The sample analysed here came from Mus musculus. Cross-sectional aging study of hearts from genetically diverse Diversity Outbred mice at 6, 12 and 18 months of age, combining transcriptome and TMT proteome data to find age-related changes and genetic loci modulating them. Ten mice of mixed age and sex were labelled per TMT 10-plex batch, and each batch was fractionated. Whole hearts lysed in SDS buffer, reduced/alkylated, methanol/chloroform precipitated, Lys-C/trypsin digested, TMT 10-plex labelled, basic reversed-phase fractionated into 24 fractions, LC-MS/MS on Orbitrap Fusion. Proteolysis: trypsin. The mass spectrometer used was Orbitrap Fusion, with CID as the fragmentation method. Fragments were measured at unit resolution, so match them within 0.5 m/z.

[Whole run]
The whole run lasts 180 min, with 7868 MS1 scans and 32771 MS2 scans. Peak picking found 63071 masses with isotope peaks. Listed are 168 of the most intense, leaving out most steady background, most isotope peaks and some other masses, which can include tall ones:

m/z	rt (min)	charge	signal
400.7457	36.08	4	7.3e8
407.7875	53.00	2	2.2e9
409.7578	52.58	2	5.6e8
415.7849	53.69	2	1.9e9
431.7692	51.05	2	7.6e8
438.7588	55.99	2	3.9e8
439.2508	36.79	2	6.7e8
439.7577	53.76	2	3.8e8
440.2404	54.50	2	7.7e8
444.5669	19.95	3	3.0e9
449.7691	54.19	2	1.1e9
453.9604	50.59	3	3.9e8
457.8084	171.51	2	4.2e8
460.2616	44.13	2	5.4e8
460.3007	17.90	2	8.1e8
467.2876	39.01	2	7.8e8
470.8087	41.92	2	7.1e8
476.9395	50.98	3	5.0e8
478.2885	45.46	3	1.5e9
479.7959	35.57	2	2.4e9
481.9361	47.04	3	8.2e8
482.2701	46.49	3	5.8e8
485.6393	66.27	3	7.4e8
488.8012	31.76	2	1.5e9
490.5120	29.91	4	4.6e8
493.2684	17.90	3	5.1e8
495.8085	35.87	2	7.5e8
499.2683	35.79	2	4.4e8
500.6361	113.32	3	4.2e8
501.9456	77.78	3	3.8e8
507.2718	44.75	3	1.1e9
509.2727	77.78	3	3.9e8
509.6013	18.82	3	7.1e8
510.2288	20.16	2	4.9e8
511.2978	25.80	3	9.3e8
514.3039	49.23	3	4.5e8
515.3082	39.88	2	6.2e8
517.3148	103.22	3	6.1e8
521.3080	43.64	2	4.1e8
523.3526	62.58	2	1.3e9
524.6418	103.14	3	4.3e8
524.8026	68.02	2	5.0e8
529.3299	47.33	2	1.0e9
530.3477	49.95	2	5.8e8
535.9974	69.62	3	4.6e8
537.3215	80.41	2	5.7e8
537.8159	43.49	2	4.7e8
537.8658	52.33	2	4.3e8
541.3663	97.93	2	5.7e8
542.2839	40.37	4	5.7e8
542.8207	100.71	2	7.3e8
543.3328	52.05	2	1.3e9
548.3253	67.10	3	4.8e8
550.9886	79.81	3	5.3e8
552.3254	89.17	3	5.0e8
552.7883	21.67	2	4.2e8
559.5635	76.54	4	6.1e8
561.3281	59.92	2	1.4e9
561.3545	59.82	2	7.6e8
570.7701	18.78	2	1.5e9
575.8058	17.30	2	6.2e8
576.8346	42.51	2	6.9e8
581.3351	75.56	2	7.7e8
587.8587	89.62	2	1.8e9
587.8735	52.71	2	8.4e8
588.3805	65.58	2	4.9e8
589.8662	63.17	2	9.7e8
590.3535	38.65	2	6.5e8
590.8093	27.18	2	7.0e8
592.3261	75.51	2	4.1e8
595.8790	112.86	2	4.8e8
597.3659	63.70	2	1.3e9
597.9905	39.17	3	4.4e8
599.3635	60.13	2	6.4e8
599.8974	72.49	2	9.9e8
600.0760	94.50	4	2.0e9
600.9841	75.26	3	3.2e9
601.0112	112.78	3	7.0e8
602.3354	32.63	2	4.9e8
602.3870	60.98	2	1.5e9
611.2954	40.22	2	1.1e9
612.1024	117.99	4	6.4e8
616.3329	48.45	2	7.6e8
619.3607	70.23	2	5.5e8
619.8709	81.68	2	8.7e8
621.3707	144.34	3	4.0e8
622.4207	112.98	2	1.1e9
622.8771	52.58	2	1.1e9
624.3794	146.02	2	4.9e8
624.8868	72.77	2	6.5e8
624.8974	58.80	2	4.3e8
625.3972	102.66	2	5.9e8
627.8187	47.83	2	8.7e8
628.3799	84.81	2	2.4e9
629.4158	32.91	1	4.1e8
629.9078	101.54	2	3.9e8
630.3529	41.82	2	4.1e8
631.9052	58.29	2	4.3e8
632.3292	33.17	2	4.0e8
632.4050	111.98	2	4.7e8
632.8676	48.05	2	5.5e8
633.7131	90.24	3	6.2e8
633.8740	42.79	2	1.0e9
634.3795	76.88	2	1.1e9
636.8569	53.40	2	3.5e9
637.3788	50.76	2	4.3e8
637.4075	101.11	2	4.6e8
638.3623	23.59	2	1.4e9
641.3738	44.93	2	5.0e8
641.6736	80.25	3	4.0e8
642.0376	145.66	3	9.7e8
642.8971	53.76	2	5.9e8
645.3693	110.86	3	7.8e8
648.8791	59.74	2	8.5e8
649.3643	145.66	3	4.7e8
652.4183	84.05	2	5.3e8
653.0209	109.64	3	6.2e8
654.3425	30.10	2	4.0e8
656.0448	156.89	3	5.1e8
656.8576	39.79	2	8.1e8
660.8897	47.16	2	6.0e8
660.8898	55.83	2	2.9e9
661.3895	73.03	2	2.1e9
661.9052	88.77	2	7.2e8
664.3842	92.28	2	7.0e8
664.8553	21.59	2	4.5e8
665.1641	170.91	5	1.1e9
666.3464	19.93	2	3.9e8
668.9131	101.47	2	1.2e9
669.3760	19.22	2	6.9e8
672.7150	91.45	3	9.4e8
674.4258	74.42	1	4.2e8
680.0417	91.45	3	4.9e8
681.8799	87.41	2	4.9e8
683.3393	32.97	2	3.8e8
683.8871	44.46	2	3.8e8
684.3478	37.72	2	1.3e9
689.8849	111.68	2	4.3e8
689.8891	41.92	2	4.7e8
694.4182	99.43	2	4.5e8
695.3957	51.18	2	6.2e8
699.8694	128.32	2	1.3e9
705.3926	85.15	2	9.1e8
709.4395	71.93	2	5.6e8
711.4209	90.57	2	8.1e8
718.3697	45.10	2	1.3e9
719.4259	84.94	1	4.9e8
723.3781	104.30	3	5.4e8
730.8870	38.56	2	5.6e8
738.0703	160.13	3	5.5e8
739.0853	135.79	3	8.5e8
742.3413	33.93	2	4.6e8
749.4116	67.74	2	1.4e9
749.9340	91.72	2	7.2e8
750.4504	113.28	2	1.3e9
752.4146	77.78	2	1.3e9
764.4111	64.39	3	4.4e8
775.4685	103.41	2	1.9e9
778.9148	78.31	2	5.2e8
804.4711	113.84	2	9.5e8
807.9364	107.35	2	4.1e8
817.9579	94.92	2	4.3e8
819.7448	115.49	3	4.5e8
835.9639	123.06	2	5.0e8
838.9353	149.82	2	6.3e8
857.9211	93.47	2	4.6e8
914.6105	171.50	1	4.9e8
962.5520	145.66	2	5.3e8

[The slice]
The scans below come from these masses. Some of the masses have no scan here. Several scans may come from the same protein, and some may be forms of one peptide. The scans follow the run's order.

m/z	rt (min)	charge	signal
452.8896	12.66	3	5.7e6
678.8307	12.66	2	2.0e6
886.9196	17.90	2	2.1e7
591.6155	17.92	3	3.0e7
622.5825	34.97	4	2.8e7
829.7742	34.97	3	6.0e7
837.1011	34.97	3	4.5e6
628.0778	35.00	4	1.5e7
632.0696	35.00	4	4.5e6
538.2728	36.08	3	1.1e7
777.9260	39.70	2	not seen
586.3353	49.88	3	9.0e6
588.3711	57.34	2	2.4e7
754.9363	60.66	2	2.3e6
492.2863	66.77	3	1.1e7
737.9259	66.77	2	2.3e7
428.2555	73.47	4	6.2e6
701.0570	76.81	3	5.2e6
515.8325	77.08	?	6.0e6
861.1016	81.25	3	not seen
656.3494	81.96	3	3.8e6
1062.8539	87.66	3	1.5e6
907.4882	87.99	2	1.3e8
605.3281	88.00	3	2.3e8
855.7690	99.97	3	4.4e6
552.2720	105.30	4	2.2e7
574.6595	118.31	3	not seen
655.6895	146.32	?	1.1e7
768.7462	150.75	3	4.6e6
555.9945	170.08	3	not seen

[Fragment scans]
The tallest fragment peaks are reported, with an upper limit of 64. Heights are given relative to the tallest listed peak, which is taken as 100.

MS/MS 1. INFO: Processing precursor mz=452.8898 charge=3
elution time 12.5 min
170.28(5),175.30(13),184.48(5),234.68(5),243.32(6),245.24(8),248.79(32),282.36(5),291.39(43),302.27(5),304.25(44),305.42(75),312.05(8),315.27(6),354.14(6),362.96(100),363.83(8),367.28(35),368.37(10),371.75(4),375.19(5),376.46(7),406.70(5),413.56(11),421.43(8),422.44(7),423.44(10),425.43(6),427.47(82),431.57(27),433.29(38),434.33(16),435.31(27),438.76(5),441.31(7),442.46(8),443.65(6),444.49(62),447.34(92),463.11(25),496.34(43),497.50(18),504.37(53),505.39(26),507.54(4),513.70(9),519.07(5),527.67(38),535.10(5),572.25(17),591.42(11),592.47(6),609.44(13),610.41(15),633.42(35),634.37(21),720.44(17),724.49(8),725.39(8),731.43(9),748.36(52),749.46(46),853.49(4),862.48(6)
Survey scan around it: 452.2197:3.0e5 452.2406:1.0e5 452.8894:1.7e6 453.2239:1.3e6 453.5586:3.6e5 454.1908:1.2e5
Fragment annotation:
175.30  y1
248.79  b2(2+)
304.25  y2
305.42  b3(2+)
362.96  b4(2+)
367.28  b1
368.37  b1 13C
427.47  b5(2+)
431.57  y7(2+)
433.29  y3
447.34  prec-H2O(3+)
463.11  b6(2+)
496.34  b2
497.50  b2 13C
504.37  y4
527.67  b7(2+)
591.42  b3-H2O
592.47  b3-H2O 13C
609.44  b3
633.42  y5
724.49  b4
748.36  y6
853.49  b5
Putative peptide: (tmt)-HELDEAEER
Confidence: 99%

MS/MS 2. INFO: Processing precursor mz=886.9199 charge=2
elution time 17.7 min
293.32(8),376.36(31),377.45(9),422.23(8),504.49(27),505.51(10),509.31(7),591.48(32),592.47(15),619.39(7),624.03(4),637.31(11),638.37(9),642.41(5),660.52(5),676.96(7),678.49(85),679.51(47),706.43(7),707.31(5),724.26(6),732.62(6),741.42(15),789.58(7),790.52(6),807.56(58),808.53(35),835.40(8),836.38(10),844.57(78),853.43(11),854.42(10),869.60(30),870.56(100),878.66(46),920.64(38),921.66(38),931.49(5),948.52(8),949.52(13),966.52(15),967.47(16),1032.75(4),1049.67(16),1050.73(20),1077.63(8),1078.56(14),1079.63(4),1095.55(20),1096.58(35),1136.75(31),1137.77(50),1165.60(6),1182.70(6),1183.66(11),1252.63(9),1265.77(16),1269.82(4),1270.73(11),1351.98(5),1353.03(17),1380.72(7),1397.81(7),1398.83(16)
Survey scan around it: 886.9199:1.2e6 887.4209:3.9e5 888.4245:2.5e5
Fragment annotation:
293.32  b2
376.36  y1
377.45  y1 13C
422.23  b3
504.49  y2
505.51  y2 13C
509.31  b4
591.48  y3
592.47  y3 13C
619.39  b5-H2O
624.03  y9-H2O(2+)
637.31  b5
660.52  y4-H2O
678.49  y4
679.51  y4 13C
706.43  b6-H2O
724.26  b6
789.58  y5-H2O
807.56  y5
808.53  y5 13C
835.40  b7-H2O
836.38  b7-NH3
853.43  b7
920.64  y6
948.52  b8-H2O
949.52  b8-NH3
966.52  b8
1032.75  y7-NH3
1049.67  y7
1077.63  b9-H2O
1078.56  b9-NH3
1079.63  b9-NH3 13C
1095.55  b9
1136.75  y8
1165.60  b10-NH3
1182.70  b10
1252.63  b11-NH3
1380.72  b12-NH3
1397.81  b12
Putative peptide: YEESQSELESSQK(tmt)
Confidence: 99%

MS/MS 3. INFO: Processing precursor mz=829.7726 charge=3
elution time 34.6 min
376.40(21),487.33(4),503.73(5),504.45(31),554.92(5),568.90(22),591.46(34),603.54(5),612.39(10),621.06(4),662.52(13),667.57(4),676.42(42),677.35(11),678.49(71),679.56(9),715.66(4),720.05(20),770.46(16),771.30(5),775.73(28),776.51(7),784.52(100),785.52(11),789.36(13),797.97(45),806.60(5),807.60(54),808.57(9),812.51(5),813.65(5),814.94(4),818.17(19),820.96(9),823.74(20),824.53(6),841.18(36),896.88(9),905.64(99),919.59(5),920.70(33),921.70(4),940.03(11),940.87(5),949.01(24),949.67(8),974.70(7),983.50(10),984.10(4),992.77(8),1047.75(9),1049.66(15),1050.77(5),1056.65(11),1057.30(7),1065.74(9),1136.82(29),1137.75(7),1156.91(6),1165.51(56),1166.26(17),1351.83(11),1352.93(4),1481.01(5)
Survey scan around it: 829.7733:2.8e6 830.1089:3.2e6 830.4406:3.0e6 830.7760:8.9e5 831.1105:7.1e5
Compared with scan 2, this peptide measures about 714.47 Da heavier. Shared peaks include that scan's y1, y2, y3, y4, y5, y6 and y7.
Fragment annotation:
376.40  y1
487.33  y2-NH3
504.45  y2
568.90  y8(2+) or b5(2+)
591.46  y3
612.39  b6(2+)
676.42  y10(2+) or b7(2+)
678.49  y4
679.56  y4 13C
715.66  b2
720.05  b8(2+)
775.73  b9-H2O(2+)
784.52  b9(2+)
807.60  y5
808.57  y5 13C
841.18  b10(2+)
905.64  b11(2+)
920.70  y6
921.70  y6 13C
940.03  b12-H2O(2+)
949.01  b12(2+)
992.77  b13(2+)
1047.75  b14-H2O(2+)
1049.66  y7
1050.77  y7 13C
1056.65  b14(2+) or y14-H2O(2+)
1065.74  y14(2+)
1136.82  b5 or y8
1351.83  y10 or b7
Putative peptide: (tmt)-QK(tmt)YEESQSELESSQK(tmt)
Confidence: 99%

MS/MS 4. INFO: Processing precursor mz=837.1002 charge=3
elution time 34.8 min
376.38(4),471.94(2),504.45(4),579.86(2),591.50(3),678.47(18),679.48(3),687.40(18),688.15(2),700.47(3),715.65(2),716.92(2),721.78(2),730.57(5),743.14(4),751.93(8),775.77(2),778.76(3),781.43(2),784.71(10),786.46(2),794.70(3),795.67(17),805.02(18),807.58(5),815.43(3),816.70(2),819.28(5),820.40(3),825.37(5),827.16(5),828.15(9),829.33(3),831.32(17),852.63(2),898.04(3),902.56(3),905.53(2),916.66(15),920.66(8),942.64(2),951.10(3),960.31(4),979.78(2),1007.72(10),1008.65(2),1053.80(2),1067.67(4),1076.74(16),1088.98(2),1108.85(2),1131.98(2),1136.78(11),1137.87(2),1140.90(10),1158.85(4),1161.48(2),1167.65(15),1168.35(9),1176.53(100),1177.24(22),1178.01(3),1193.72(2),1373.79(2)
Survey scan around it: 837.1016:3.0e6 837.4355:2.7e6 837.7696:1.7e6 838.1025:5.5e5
Against scan 3, this peptide measures about 21.98 Da heavier. The peaks in common include that scan's b2, b9(2+), y1, y3 and y4. Shifted by that mass, divided by the ion's charge: that scan's b11(2+) to 916.66, b12(2+) to 960.31, y6 to 942.64, y14(2+) to 1076.74.
Fragment annotation:
376.38  y1
471.94  y6(2+)
591.50  y3
678.47  y4
679.48  y4 13C
687.40  y10(2+)
715.65  b2
751.93  y11(2+)
784.71  b9(2+)
831.32  prec-H2O(3+)
898.04  y13(2+)
916.66  b11(2+)
942.64  y6
960.31  b12(2+)
1007.72  b4
1008.65  b4 13C
1076.74  y14(2+)
1136.78  b5
1137.87  b5 13C
1158.85  y8
1373.79  y10
Putative peptide: (tmt)-QK(tmt)YEESQSELESSQK(tmt) with a sodium ion in place of a proton (+21.982 Da); the site is not settled
Confidence: 90%

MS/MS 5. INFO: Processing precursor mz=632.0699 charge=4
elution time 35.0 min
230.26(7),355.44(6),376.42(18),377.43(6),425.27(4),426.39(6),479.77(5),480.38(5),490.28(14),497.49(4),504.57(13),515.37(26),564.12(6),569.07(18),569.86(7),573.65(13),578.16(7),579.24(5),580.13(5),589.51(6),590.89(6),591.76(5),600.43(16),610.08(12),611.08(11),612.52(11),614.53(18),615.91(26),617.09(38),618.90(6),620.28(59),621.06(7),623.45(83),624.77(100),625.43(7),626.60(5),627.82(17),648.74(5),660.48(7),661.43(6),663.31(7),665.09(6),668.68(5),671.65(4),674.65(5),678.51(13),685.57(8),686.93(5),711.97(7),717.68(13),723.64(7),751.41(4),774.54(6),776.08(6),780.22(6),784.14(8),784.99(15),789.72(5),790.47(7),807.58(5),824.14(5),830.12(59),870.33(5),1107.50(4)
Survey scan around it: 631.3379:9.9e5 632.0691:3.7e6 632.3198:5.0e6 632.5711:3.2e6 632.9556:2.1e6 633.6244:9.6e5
Fragment annotation: none made
Putative peptide: unassigned

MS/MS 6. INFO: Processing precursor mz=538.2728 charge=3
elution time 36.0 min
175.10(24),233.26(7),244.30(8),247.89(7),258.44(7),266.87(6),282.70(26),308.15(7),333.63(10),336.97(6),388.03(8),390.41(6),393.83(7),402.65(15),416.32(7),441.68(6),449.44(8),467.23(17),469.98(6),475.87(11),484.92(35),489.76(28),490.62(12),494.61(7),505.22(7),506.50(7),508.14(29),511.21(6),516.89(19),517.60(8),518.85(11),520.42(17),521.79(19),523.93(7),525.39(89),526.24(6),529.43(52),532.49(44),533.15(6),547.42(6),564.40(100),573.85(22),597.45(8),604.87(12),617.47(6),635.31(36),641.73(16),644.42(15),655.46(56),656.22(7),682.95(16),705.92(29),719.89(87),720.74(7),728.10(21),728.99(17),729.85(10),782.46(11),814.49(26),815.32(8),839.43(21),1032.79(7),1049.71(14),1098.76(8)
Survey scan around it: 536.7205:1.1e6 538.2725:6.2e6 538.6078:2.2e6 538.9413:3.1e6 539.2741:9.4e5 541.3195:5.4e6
Fragment annotation:
175.10  y1
282.70  y4(2+)
416.32  b5(2+)
467.23  y3
489.76  b6(2+)
525.39  b7(2+)
532.49  prec-H2O(3+)
564.40  y4
573.85  b8(2+)
597.45  b3-NH3
635.31  y5
655.46  b9(2+)
719.89  b10(2+)
782.46  y6
839.43  y7
Putative peptide: (tmt)-REVC(cam)GFAPYER
Confidence: 99%

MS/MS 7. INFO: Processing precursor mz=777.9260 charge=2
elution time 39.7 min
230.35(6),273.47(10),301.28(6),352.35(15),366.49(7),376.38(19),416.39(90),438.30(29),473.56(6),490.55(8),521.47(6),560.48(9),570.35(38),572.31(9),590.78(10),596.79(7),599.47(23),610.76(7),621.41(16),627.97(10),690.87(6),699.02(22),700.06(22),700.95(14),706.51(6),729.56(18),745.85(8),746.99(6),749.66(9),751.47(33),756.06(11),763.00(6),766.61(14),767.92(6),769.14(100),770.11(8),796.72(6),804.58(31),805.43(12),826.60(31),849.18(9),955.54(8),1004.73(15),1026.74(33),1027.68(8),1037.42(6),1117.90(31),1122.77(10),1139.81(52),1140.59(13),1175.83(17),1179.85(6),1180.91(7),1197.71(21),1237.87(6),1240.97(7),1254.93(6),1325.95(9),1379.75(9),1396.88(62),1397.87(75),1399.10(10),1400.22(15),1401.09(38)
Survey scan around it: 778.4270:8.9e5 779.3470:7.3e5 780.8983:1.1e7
Fragment annotation:
273.47  a1
301.28  b1
376.38  y1
416.39  b2
490.55  y2
570.35  y8(2+)
627.97  y9(2+)
751.47  b5
769.14  prec-H2O(2+)
804.58  y5
805.43  y5 13C
955.54  y6
1026.74  y7
1027.68  y7 13C
1122.77  y8-NH3
1139.81  y8
1179.85  b9
1237.87  y9-NH3
Putative peptide: (tmt)-ADIAESQVNK(tmt) and a sodium ion in place of a proton (+21.982 Da), position not fixed by the fragments
Confidence: 90%

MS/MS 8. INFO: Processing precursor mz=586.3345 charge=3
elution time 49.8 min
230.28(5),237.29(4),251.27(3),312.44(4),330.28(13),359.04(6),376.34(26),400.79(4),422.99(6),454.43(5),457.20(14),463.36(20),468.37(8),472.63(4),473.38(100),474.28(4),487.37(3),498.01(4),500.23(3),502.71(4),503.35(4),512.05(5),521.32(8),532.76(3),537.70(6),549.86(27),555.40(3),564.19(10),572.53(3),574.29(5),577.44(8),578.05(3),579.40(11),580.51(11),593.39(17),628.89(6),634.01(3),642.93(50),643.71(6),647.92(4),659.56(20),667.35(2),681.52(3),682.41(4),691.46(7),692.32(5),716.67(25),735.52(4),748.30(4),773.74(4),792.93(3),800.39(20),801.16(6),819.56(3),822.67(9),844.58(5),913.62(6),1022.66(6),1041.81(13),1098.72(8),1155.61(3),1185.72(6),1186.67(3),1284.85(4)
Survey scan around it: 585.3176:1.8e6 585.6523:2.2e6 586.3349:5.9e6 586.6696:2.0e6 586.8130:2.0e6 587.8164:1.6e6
Fragment annotation:
251.27  b2(2+)
376.34  y1
468.37  b6(2+)
473.38  y2
474.28  y2 13C
512.05  b7(2+)
555.40  y3-NH3
572.53  y3
580.51  prec-H2O(3+)
593.39  b8(2+)
628.89  y9(2+)
642.93  b9(2+)
691.46  b10(2+)
735.52  y4
822.67  y5
1022.66  b7
1155.61  y8
1185.72  b8
1186.67  b8 13C
1284.85  b9
Putative peptide: (tmt)-DRTYAVSYVPK(tmt)
Confidence: 99%

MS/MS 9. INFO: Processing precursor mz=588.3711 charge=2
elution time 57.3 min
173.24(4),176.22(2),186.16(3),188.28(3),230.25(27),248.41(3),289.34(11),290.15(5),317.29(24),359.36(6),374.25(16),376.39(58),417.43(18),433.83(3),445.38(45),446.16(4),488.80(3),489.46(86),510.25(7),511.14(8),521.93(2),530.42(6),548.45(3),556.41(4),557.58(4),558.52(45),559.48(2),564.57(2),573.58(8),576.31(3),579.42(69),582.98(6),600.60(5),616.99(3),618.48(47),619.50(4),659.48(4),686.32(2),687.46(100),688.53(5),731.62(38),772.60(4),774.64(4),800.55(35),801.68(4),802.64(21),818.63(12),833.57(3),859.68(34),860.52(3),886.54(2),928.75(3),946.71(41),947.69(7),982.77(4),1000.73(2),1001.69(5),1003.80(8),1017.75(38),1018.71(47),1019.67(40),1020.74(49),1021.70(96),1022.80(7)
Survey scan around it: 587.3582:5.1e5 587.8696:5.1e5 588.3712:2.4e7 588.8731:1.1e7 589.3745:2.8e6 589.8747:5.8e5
Fragment annotation:
289.34  a1
317.29  b1
359.36  y1-NH3
374.25  b2
376.39  y1
417.43  a3
445.38  b3
489.46  y2
530.42  a4
558.52  b4
559.48  b4 13C
579.42  prec-H2O(2+)
618.48  y3
619.50  y3 13C
659.48  a5
687.46  b5
688.53  b5 13C
731.62  y4
772.60  a6
800.55  b6
801.68  b6 13C
802.64  y5
859.68  y6
860.52  y6 13C
Putative peptide: (tmt)-SGALELK(tmt)
Confidence: 99%

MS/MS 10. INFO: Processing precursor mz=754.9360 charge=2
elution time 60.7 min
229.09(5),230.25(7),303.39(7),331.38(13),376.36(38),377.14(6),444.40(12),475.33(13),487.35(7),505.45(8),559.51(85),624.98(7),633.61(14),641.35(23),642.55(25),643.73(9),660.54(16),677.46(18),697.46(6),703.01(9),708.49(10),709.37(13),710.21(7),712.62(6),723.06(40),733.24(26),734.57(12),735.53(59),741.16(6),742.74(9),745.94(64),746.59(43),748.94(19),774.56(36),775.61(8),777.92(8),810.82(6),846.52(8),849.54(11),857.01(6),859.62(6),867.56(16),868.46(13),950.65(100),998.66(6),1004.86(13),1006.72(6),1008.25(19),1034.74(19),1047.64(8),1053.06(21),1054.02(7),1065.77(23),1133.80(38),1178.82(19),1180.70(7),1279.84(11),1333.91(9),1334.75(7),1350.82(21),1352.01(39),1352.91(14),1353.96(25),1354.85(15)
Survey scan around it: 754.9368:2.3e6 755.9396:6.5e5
Fragment annotation:
303.39  a1
331.38  b1
376.36  y1
444.40  b2
559.51  b3
642.55  b4-H2O
643.73  b4-H2O 13C
660.54  b4
735.53  y4
745.94  prec-H2O(2+)
774.56  b5
775.61  b5 13C
849.54  y5
950.65  y6
1006.72  a7
1034.74  b7
1047.64  y7-H2O
1065.77  y7
1133.80  b8
1178.82  y8
Putative peptide: (tmt)-TLDTNPYVK(tmt)
Confidence: 99%

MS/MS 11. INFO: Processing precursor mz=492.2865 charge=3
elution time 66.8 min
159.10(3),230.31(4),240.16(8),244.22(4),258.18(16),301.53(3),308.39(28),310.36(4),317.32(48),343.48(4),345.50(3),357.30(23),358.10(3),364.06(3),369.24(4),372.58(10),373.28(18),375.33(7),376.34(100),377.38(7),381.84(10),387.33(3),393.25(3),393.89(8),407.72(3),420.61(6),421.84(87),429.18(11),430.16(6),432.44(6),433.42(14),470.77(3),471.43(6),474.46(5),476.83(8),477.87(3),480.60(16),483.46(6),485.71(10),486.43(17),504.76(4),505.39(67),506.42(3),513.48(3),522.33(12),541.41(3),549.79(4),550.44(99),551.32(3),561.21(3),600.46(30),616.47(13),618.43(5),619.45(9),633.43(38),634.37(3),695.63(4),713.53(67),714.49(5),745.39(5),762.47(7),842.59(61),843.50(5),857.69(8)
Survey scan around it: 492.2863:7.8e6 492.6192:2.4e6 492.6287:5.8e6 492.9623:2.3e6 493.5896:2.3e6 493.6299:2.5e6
Fragment annotation:
317.32  y3(2+)
357.30  b4(2+)
376.34  y1
377.38  y1 13C
381.84  y4(2+)
421.84  b5(2+)
471.43  b2
505.39  y2
506.42  y2 13C
550.44  b7(2+)
600.46  b3
616.47  y3-NH3
633.43  y3
634.37  y3 13C
713.53  b4
714.49  b4 13C
762.47  y4
842.59  b5
843.50  b5 13C
Putative peptide: (tmt)-LQELEQEK(tmt)
Confidence: 99%

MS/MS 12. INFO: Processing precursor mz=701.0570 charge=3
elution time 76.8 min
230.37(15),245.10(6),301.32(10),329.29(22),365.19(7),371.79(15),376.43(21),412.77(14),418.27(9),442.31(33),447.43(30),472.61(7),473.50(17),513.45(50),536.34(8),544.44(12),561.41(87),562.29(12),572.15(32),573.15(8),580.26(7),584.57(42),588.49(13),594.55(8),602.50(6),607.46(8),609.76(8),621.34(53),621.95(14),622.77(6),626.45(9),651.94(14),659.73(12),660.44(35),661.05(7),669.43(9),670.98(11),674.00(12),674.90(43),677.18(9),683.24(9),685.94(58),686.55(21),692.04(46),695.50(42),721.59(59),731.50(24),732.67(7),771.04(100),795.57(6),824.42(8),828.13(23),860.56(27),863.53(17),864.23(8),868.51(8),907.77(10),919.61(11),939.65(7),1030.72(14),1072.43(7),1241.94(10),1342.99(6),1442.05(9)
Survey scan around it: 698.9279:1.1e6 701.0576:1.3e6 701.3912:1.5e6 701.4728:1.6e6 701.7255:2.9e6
Fragment annotation:
371.79  b4(2+)
376.43  y1
447.43  y2
536.34  b7(2+)
544.44  y3-NH3
561.41  y3
562.29  y3 13C
572.15  b8(2+)
580.26  y9(2+)
621.34  b9(2+)
660.44  y4
685.94  b10(2+)
695.50  prec-H2O(3+)
721.59  b11(2+)
731.50  y5
732.67  y5 13C
771.04  b12(2+)
795.57  b5-H2O
828.13  b13(2+)
860.56  y6
863.53  b14(2+)
1030.72  y8
Putative peptide: (tmt)-RLQDAEEAVEAVNAK(tmt)
Confidence: 99%

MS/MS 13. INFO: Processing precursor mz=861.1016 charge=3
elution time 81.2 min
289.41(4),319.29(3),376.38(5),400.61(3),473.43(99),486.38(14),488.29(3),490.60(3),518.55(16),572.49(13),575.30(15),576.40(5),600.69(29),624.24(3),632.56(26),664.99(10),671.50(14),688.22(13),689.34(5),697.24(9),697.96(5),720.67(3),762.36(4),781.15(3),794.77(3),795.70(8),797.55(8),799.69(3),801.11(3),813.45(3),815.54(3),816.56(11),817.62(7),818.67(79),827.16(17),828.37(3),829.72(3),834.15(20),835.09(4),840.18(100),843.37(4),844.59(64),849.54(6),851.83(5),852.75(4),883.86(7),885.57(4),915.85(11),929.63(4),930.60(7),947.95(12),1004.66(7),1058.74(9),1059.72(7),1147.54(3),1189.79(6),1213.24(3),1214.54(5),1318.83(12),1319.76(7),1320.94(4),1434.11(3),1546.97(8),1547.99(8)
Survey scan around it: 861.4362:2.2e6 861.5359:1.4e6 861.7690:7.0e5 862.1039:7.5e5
Fragment annotation:
289.41  y2
488.29  y4
518.55  b5(2+)
575.30  y5 or b6(2+)
632.56  b7(2+)
671.50  y6-NH3
688.22  y6 or b8-H2O(2+)
697.24  b8(2+)
816.56  y7
817.62  y7 13C
827.16  b10(2+)
883.86  b11(2+)
915.85  y16-H2O(2+)
929.63  y8
947.95  b12(2+)
1058.74  y9
1059.72  y9 13C
1147.54  b16(2+)
1189.79  y10
1318.83  y11
1319.76  y11 13C
1546.97  y13
1547.99  y13 13C
Putative peptide: (tmt)-K(tmt)M(ox)EGDLN(deam)EMEIQLSQANR
Confidence: 98%

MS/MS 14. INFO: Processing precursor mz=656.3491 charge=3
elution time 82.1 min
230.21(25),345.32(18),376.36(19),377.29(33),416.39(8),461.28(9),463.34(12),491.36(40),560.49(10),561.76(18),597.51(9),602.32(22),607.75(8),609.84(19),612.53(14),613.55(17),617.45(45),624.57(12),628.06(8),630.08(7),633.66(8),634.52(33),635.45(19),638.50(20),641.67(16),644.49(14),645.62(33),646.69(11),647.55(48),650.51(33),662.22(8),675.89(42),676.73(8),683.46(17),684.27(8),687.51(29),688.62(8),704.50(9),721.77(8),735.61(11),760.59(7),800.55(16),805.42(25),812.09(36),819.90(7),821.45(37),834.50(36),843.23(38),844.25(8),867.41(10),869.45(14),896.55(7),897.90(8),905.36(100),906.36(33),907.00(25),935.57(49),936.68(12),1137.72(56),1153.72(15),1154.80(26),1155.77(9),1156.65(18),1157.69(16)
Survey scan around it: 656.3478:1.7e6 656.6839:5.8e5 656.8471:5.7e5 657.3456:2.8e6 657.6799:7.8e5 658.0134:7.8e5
Fragment annotation:
345.32  b1
376.36  y1
416.39  b2
463.34  y2
560.49  y3
602.32  b4
617.45  y4
650.51  prec-H2O(3+)
675.89  b12(2+)
683.46  y12(2+)
704.50  b13(2+)
812.09  y15(2+)
867.41  y6
Putative peptide: (tmt)-DAGEGGLSLAVEGPSK(tmt) + a sodium ion in place of a proton (+21.982 Da) (site open)
Confidence: 90%

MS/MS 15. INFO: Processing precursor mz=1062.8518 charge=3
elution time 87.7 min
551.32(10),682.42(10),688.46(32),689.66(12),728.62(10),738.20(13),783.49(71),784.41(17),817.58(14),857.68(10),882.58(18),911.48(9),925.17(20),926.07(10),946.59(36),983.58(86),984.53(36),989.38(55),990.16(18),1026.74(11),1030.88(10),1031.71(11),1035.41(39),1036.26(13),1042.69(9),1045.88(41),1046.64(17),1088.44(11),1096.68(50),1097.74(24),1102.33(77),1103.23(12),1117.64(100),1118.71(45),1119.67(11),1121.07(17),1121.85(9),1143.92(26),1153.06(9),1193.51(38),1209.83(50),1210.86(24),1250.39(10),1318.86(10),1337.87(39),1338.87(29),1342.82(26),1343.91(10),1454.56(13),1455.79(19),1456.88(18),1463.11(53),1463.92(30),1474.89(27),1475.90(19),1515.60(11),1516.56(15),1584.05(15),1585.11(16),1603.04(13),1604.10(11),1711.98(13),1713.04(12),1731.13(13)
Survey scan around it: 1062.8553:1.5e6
Fragment annotation:
551.32  y5
682.42  y6
688.46  b4
783.49  y7
784.41  y7 13C
817.58  b5
857.68  y15-H2O(2+)
882.58  y8
925.17  b14(2+)
946.59  b6
983.58  y9
984.53  y9 13C
989.38  b15(2+)
1026.74  y18-H2O(2+)
1035.41  y18(2+)
1045.88  b16(2+)
1096.68  y10
1097.74  y10 13C
1117.64  b8
1118.71  b8 13C
1121.07  y20(2+)
1209.83  y11
1210.86  y11 13C
1250.39  y22(2+)
1318.86  b21(2+)
1342.82  b10
1343.91  b10 13C
1454.56  b24-H2O(2+)
1455.79  b11
1456.88  b11 13C
1463.11  b24(2+)
1584.05  b12
1585.11  b12 13C
1711.98  b13
1713.04  b13 13C
Putative peptide: (tmt)-LTEDEEGNPQLQQHQ(deam)LITVTMSSDSR
Confidence: 35%
Could also be: (tmt)-LTEDEEGNPQLQ(deam)QHQLITVTMSSDSR, 25%; (tmt)-LTEDEEGNPQLQQ(deam)HQLITVTMSSDSR, 15%; (tmt)-LTEDEEGN(deam)PQLQQHQLITVTMSSDSR, 10%
Positional isomers that this scan does not fully resolve.

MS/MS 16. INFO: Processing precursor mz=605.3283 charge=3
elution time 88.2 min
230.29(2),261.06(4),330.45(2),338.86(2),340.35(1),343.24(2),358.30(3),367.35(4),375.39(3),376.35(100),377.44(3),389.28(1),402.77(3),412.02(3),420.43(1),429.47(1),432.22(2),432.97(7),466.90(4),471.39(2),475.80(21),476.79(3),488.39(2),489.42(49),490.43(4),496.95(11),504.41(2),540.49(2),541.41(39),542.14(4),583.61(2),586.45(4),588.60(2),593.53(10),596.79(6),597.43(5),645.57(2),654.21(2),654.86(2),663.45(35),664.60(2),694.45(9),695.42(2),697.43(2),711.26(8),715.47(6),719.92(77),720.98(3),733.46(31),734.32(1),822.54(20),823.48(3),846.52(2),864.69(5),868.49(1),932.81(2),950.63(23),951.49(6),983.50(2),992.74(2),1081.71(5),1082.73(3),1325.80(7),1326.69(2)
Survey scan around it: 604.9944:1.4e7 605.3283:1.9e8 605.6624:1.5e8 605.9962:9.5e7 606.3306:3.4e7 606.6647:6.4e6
Fragment annotation:
367.35  y4(2+)
376.35  y1
377.44  y1 13C
412.02  b5(2+)
432.97  y5(2+)
466.90  b6-H2O(2+)
471.39  y2-H2O
475.80  b6(2+)
489.42  y2
490.43  y2 13C
496.95  y6(2+)
541.41  b7(2+)
586.45  y3-H2O
593.53  b3
663.45  b9(2+)
694.45  b4
695.42  b4 13C
711.26  b10-H2O(2+)
715.47  y4-H2O
719.92  b10(2+)
733.46  y4
734.32  y4 13C
822.54  b5
823.48  b5 13C
864.69  y5
950.63  b6
951.49  b6 13C
992.74  y6
1081.71  b7
1082.73  b7 13C
1325.80  b9
1326.69  b9 13C
Putative peptide: (tmt)-LSYTQQMEDLK(tmt)
Confidence: 99%

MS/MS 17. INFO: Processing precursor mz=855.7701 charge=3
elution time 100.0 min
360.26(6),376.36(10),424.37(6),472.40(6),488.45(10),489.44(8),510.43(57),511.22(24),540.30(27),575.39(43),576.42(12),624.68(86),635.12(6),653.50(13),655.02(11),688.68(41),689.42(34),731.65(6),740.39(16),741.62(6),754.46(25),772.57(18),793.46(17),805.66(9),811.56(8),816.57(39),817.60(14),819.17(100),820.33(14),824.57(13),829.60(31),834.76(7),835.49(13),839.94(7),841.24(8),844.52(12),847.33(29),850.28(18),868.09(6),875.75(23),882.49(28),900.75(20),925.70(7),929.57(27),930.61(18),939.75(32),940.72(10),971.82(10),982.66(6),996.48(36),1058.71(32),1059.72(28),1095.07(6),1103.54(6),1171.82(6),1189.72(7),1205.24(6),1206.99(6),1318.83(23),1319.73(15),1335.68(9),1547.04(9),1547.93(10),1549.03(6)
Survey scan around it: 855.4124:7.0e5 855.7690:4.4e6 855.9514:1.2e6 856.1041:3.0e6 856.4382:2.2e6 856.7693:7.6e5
Against scan 13, the neutral mass is about 15.99 Da lighter. The peaks in common include scan 13's y4, y7, y8, y9, y10, y11 and y13. Shifted by that mass, divided by the ion's charge: that scan's b5(2+) to 510.43, b7(2+) to 624.68, b10(2+) to 819.17, b11(2+) to 875.75, b12(2+) to 939.75.
Fragment annotation:
360.26  y3
424.37  b3(2+)
488.45  y4
510.43  b5(2+)
575.39  y5
576.42  y5 13C
624.68  b7(2+)
688.68  y6
754.46  b9(2+)
816.57  y7
817.60  y7 13C
819.17  b10(2+)
829.60  b3-H2O
875.75  b11(2+)
929.57  y8
930.61  y8 13C
939.75  b12(2+)
996.48  b13(2+)
1058.71  y9
1103.54  b15(2+)
1171.82  y10-H2O
1189.72  y10
1318.83  y11
1319.73  y11 13C
1547.04  y13
1547.93  y13 13C
Putative peptide: (tmt)-K(tmt)MEGDLN(deam)EMEIQLSQANR
Confidence: 95%

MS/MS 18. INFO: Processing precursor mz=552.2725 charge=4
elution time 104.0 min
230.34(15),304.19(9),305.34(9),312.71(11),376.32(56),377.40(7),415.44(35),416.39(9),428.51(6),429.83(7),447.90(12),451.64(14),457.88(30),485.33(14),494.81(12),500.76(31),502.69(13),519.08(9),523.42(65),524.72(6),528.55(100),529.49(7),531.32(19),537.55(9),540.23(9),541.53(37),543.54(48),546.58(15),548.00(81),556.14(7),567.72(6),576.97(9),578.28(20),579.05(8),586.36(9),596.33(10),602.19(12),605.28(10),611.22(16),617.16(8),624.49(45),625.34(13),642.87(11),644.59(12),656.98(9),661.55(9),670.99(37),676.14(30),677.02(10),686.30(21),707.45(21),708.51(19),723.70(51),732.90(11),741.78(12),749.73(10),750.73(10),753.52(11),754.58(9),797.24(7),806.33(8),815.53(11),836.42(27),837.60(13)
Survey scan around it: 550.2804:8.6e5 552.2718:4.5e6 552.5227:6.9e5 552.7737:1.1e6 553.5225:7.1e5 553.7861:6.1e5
Fragment annotation:
312.71  y3(2+)
376.32  y1
415.44  b2
416.39  b2 13C
500.76  y10(3+)
519.08  b7(2+)
523.42  y2
548.00  prec-H2O(4+)
624.49  y3
625.34  y3 13C
670.99  b9(2+)
707.45  b4
753.52  y4
836.42  b5
837.60  b5 13C
Putative peptide: (tmt)-NAYEESLEHLETFK(tmt) with a calcium ion in place of two protons (+37.947 Da); the site is not settled
Confidence: 90%

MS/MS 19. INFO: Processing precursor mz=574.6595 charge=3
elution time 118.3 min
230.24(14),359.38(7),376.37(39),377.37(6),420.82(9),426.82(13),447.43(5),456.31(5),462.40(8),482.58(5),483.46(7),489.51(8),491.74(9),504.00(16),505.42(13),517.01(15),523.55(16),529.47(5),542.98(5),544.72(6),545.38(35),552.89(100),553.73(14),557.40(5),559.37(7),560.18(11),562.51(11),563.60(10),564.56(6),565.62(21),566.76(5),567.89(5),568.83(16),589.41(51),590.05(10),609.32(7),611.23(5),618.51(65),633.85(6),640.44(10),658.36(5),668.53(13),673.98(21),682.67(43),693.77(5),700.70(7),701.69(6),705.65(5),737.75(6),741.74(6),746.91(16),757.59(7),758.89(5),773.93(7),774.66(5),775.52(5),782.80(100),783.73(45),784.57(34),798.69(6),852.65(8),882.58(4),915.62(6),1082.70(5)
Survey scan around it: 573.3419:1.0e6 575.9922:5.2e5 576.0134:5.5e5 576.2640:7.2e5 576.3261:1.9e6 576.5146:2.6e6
Fragment annotation:
376.37  y1
377.37  y1 13C
426.82  y5(2+) or b6-H2O(2+)
483.46  y6(2+)
505.42  y2
545.38  b3
552.89  b8(2+)
568.83  prec-H2O(3+)
589.41  y8(2+)
618.51  y3
640.44  b4-H2O
658.36  b4
682.67  y10(2+)
757.59  b5
Putative peptide: (tmt)-EGELVLPDLEK(tmt), carrying a sodium ion in place of a proton (+21.982 Da) at an undetermined site
Confidence: 90%

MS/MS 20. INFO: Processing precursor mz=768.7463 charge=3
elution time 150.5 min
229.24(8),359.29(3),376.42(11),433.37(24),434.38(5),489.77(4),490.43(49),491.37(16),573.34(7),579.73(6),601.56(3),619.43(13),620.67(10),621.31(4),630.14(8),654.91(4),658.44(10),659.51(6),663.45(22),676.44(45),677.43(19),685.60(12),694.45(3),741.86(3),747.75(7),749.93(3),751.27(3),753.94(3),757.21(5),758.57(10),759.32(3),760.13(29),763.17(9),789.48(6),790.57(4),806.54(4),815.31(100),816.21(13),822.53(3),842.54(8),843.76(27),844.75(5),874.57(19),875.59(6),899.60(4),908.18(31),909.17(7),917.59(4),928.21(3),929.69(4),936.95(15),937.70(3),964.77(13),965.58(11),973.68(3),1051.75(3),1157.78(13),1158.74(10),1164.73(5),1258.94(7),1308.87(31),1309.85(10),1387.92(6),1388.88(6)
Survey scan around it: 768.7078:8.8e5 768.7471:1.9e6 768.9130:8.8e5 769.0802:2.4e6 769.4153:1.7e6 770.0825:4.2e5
Fragment annotation:
359.29  y1-NH3
376.42  y1
433.37  y2
434.38  y2 13C
490.43  y3
491.37  y3 13C
619.43  y4
630.14  b9(2+)
658.44  y5-H2O
676.44  y5
677.43  y5 13C
685.60  b10-H2O(2+)
694.45  b10(2+)
758.57  b11(2+)
763.17  prec-H2O(3+)
789.48  y6
815.31  b12(2+)
842.54  b5
843.76  b13(2+)
908.18  b14(2+)
929.69  b6
936.95  b15(2+)
1157.78  b8
1158.74  b8 13C
1387.92  b10
Putative peptide: (tmt)-LQEEISDLTEQLGEGGK(tmt)
Confidence: 99%

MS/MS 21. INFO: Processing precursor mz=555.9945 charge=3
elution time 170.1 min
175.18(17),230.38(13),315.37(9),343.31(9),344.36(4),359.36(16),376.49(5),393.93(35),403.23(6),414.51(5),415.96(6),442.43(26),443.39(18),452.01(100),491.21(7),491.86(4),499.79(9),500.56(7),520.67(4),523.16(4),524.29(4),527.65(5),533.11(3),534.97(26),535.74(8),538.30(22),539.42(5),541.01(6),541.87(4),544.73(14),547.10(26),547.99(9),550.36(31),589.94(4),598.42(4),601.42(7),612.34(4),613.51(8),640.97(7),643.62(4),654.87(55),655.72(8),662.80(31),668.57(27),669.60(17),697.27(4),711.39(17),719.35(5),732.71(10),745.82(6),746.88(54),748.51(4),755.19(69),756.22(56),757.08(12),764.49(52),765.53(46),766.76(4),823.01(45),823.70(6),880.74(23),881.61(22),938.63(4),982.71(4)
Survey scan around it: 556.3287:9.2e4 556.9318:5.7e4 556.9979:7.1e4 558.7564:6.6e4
Fragment annotation:
175.18  y1
315.37  a1
343.31  b1
359.36  y3
442.43  b2
452.01  b6(2+)
499.79  y8(2+)
550.36  prec-H2O(3+)
589.94  b8(2+)
601.42  y5
654.87  b9(2+)
662.80  y11(2+)
668.57  b4
711.39  b10(2+)
746.88  b11(2+)
764.49  y6
Putative peptide: (tmt)-IVILPDYLEIAR with a sodium ion in place of a proton (+21.982 Da) (unlocalised)
Confidence: 90%

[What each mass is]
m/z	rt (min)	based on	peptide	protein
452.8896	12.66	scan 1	(tmt)-HELDEAEER	Myh6 (or a close relative)
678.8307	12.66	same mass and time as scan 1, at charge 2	(tmt)-HELDEAEER	Myh6 (or a close relative)
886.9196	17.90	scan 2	YEESQSELESSQK(tmt)	Myh6 (or a close relative)
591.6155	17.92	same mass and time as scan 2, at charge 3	YEESQSELESSQK(tmt)	Myh6 (or a close relative)
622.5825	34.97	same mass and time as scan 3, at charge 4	(tmt)-QK(tmt)YEESQSELESSQK(tmt)	Myh6 (or a close relative)
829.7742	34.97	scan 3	(tmt)-QK(tmt)YEESQSELESSQK(tmt)	Myh6 (or a close relative)
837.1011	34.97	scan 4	(tmt)-QK(tmt)YEESQSELESSQK(tmt) + a sodium ion in place of a proton (+21.982 Da) (site open)	Myh6 (or a close relative)
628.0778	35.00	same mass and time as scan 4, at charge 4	(tmt)-QK(tmt)YEESQSELESSQK(tmt) + a sodium ion in place of a proton (+21.982 Da) (site open)	Myh6 (or a close relative)
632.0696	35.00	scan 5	unknown	-
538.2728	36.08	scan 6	(tmt)-REVC(cam)GFAPYER	Rpl36
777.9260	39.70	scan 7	(tmt)-ADIAESQVNK(tmt) plus a sodium ion in place of a proton (+21.982 Da), site not determined	Myh6 (or a close relative)
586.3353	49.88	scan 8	(tmt)-DRTYAVSYVPK(tmt)	Flnc
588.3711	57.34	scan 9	(tmt)-SGALELK(tmt)	Ola1
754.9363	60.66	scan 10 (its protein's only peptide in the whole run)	(tmt)-TLDTNPYVK(tmt)	Atp23 (rests on one peptide)
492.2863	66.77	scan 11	(tmt)-LQELEQEK(tmt)	Lmo7
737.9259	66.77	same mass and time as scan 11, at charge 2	(tmt)-LQELEQEK(tmt)	Lmo7
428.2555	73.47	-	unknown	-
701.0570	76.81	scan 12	(tmt)-RLQDAEEAVEAVNAK(tmt)	Myh6 (or a close relative)
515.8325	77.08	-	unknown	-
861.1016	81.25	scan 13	(tmt)-K(tmt)M(ox)EGDLN(deam)EMEIQLSQANR	Myh6
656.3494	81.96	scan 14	(tmt)-DAGEGGLSLAVEGPSK(tmt) with a sodium ion in place of a proton (+21.982 Da) (unlocalised)	Flnc
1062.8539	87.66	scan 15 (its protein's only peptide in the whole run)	(tmt)-LTEDEEGNPQLQQHQ(deam)LITVTMSSDSR (site uncertain)	Pdhx (rests on one peptide)
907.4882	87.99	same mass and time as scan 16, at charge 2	(tmt)-LSYTQQMEDLK(tmt)	Myh6
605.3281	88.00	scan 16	(tmt)-LSYTQQMEDLK(tmt)	Myh6
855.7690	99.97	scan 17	(tmt)-K(tmt)MEGDLN(deam)EMEIQLSQANR	Myh6
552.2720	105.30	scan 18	(tmt)-NAYEESLEHLETFK(tmt) with a calcium ion in place of two protons (+37.947 Da) (unlocalised)	Myh6 (or a close relative)
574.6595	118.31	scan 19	(tmt)-EGELVLPDLEK(tmt) with a sodium ion in place of a proton (+21.982 Da) (unlocalised)	Lmo7
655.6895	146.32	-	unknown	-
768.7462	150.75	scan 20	(tmt)-LQEEISDLTEQLGEGGK(tmt)	Myh6
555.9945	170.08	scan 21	(tmt)-IVILPDYLEIAR plus a sodium ion in place of a proton (+21.982 Da), site not determined	Usp5

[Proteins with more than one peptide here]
- Scans 1, 2, 3, 4, 7, 12, 13, 16, 17, 18 and 20: 9 peptides of Myosin-6 (Myh6, Q02566). These scans cover residues 1308-1318, 1398-1412, 1460-1474, 1488-1501, 1507-1523, 1619-1636 and 1903-1921 of its 1938 residues. 6 of the peptides could also come from a close relative.
- Scans 8 and 14: 2 peptides of Filamin-C (Flnc, Q8VHX6). These scans cover residues 334-344 and 1887-1902 of its 2726 residues.
- Scans 11 and 19: 2 peptides of LIM domain only 7 (Lmo7, A0AAQ4VMW3). These scans cover residues 504-514 and 1346-1353 of its 1713 residues.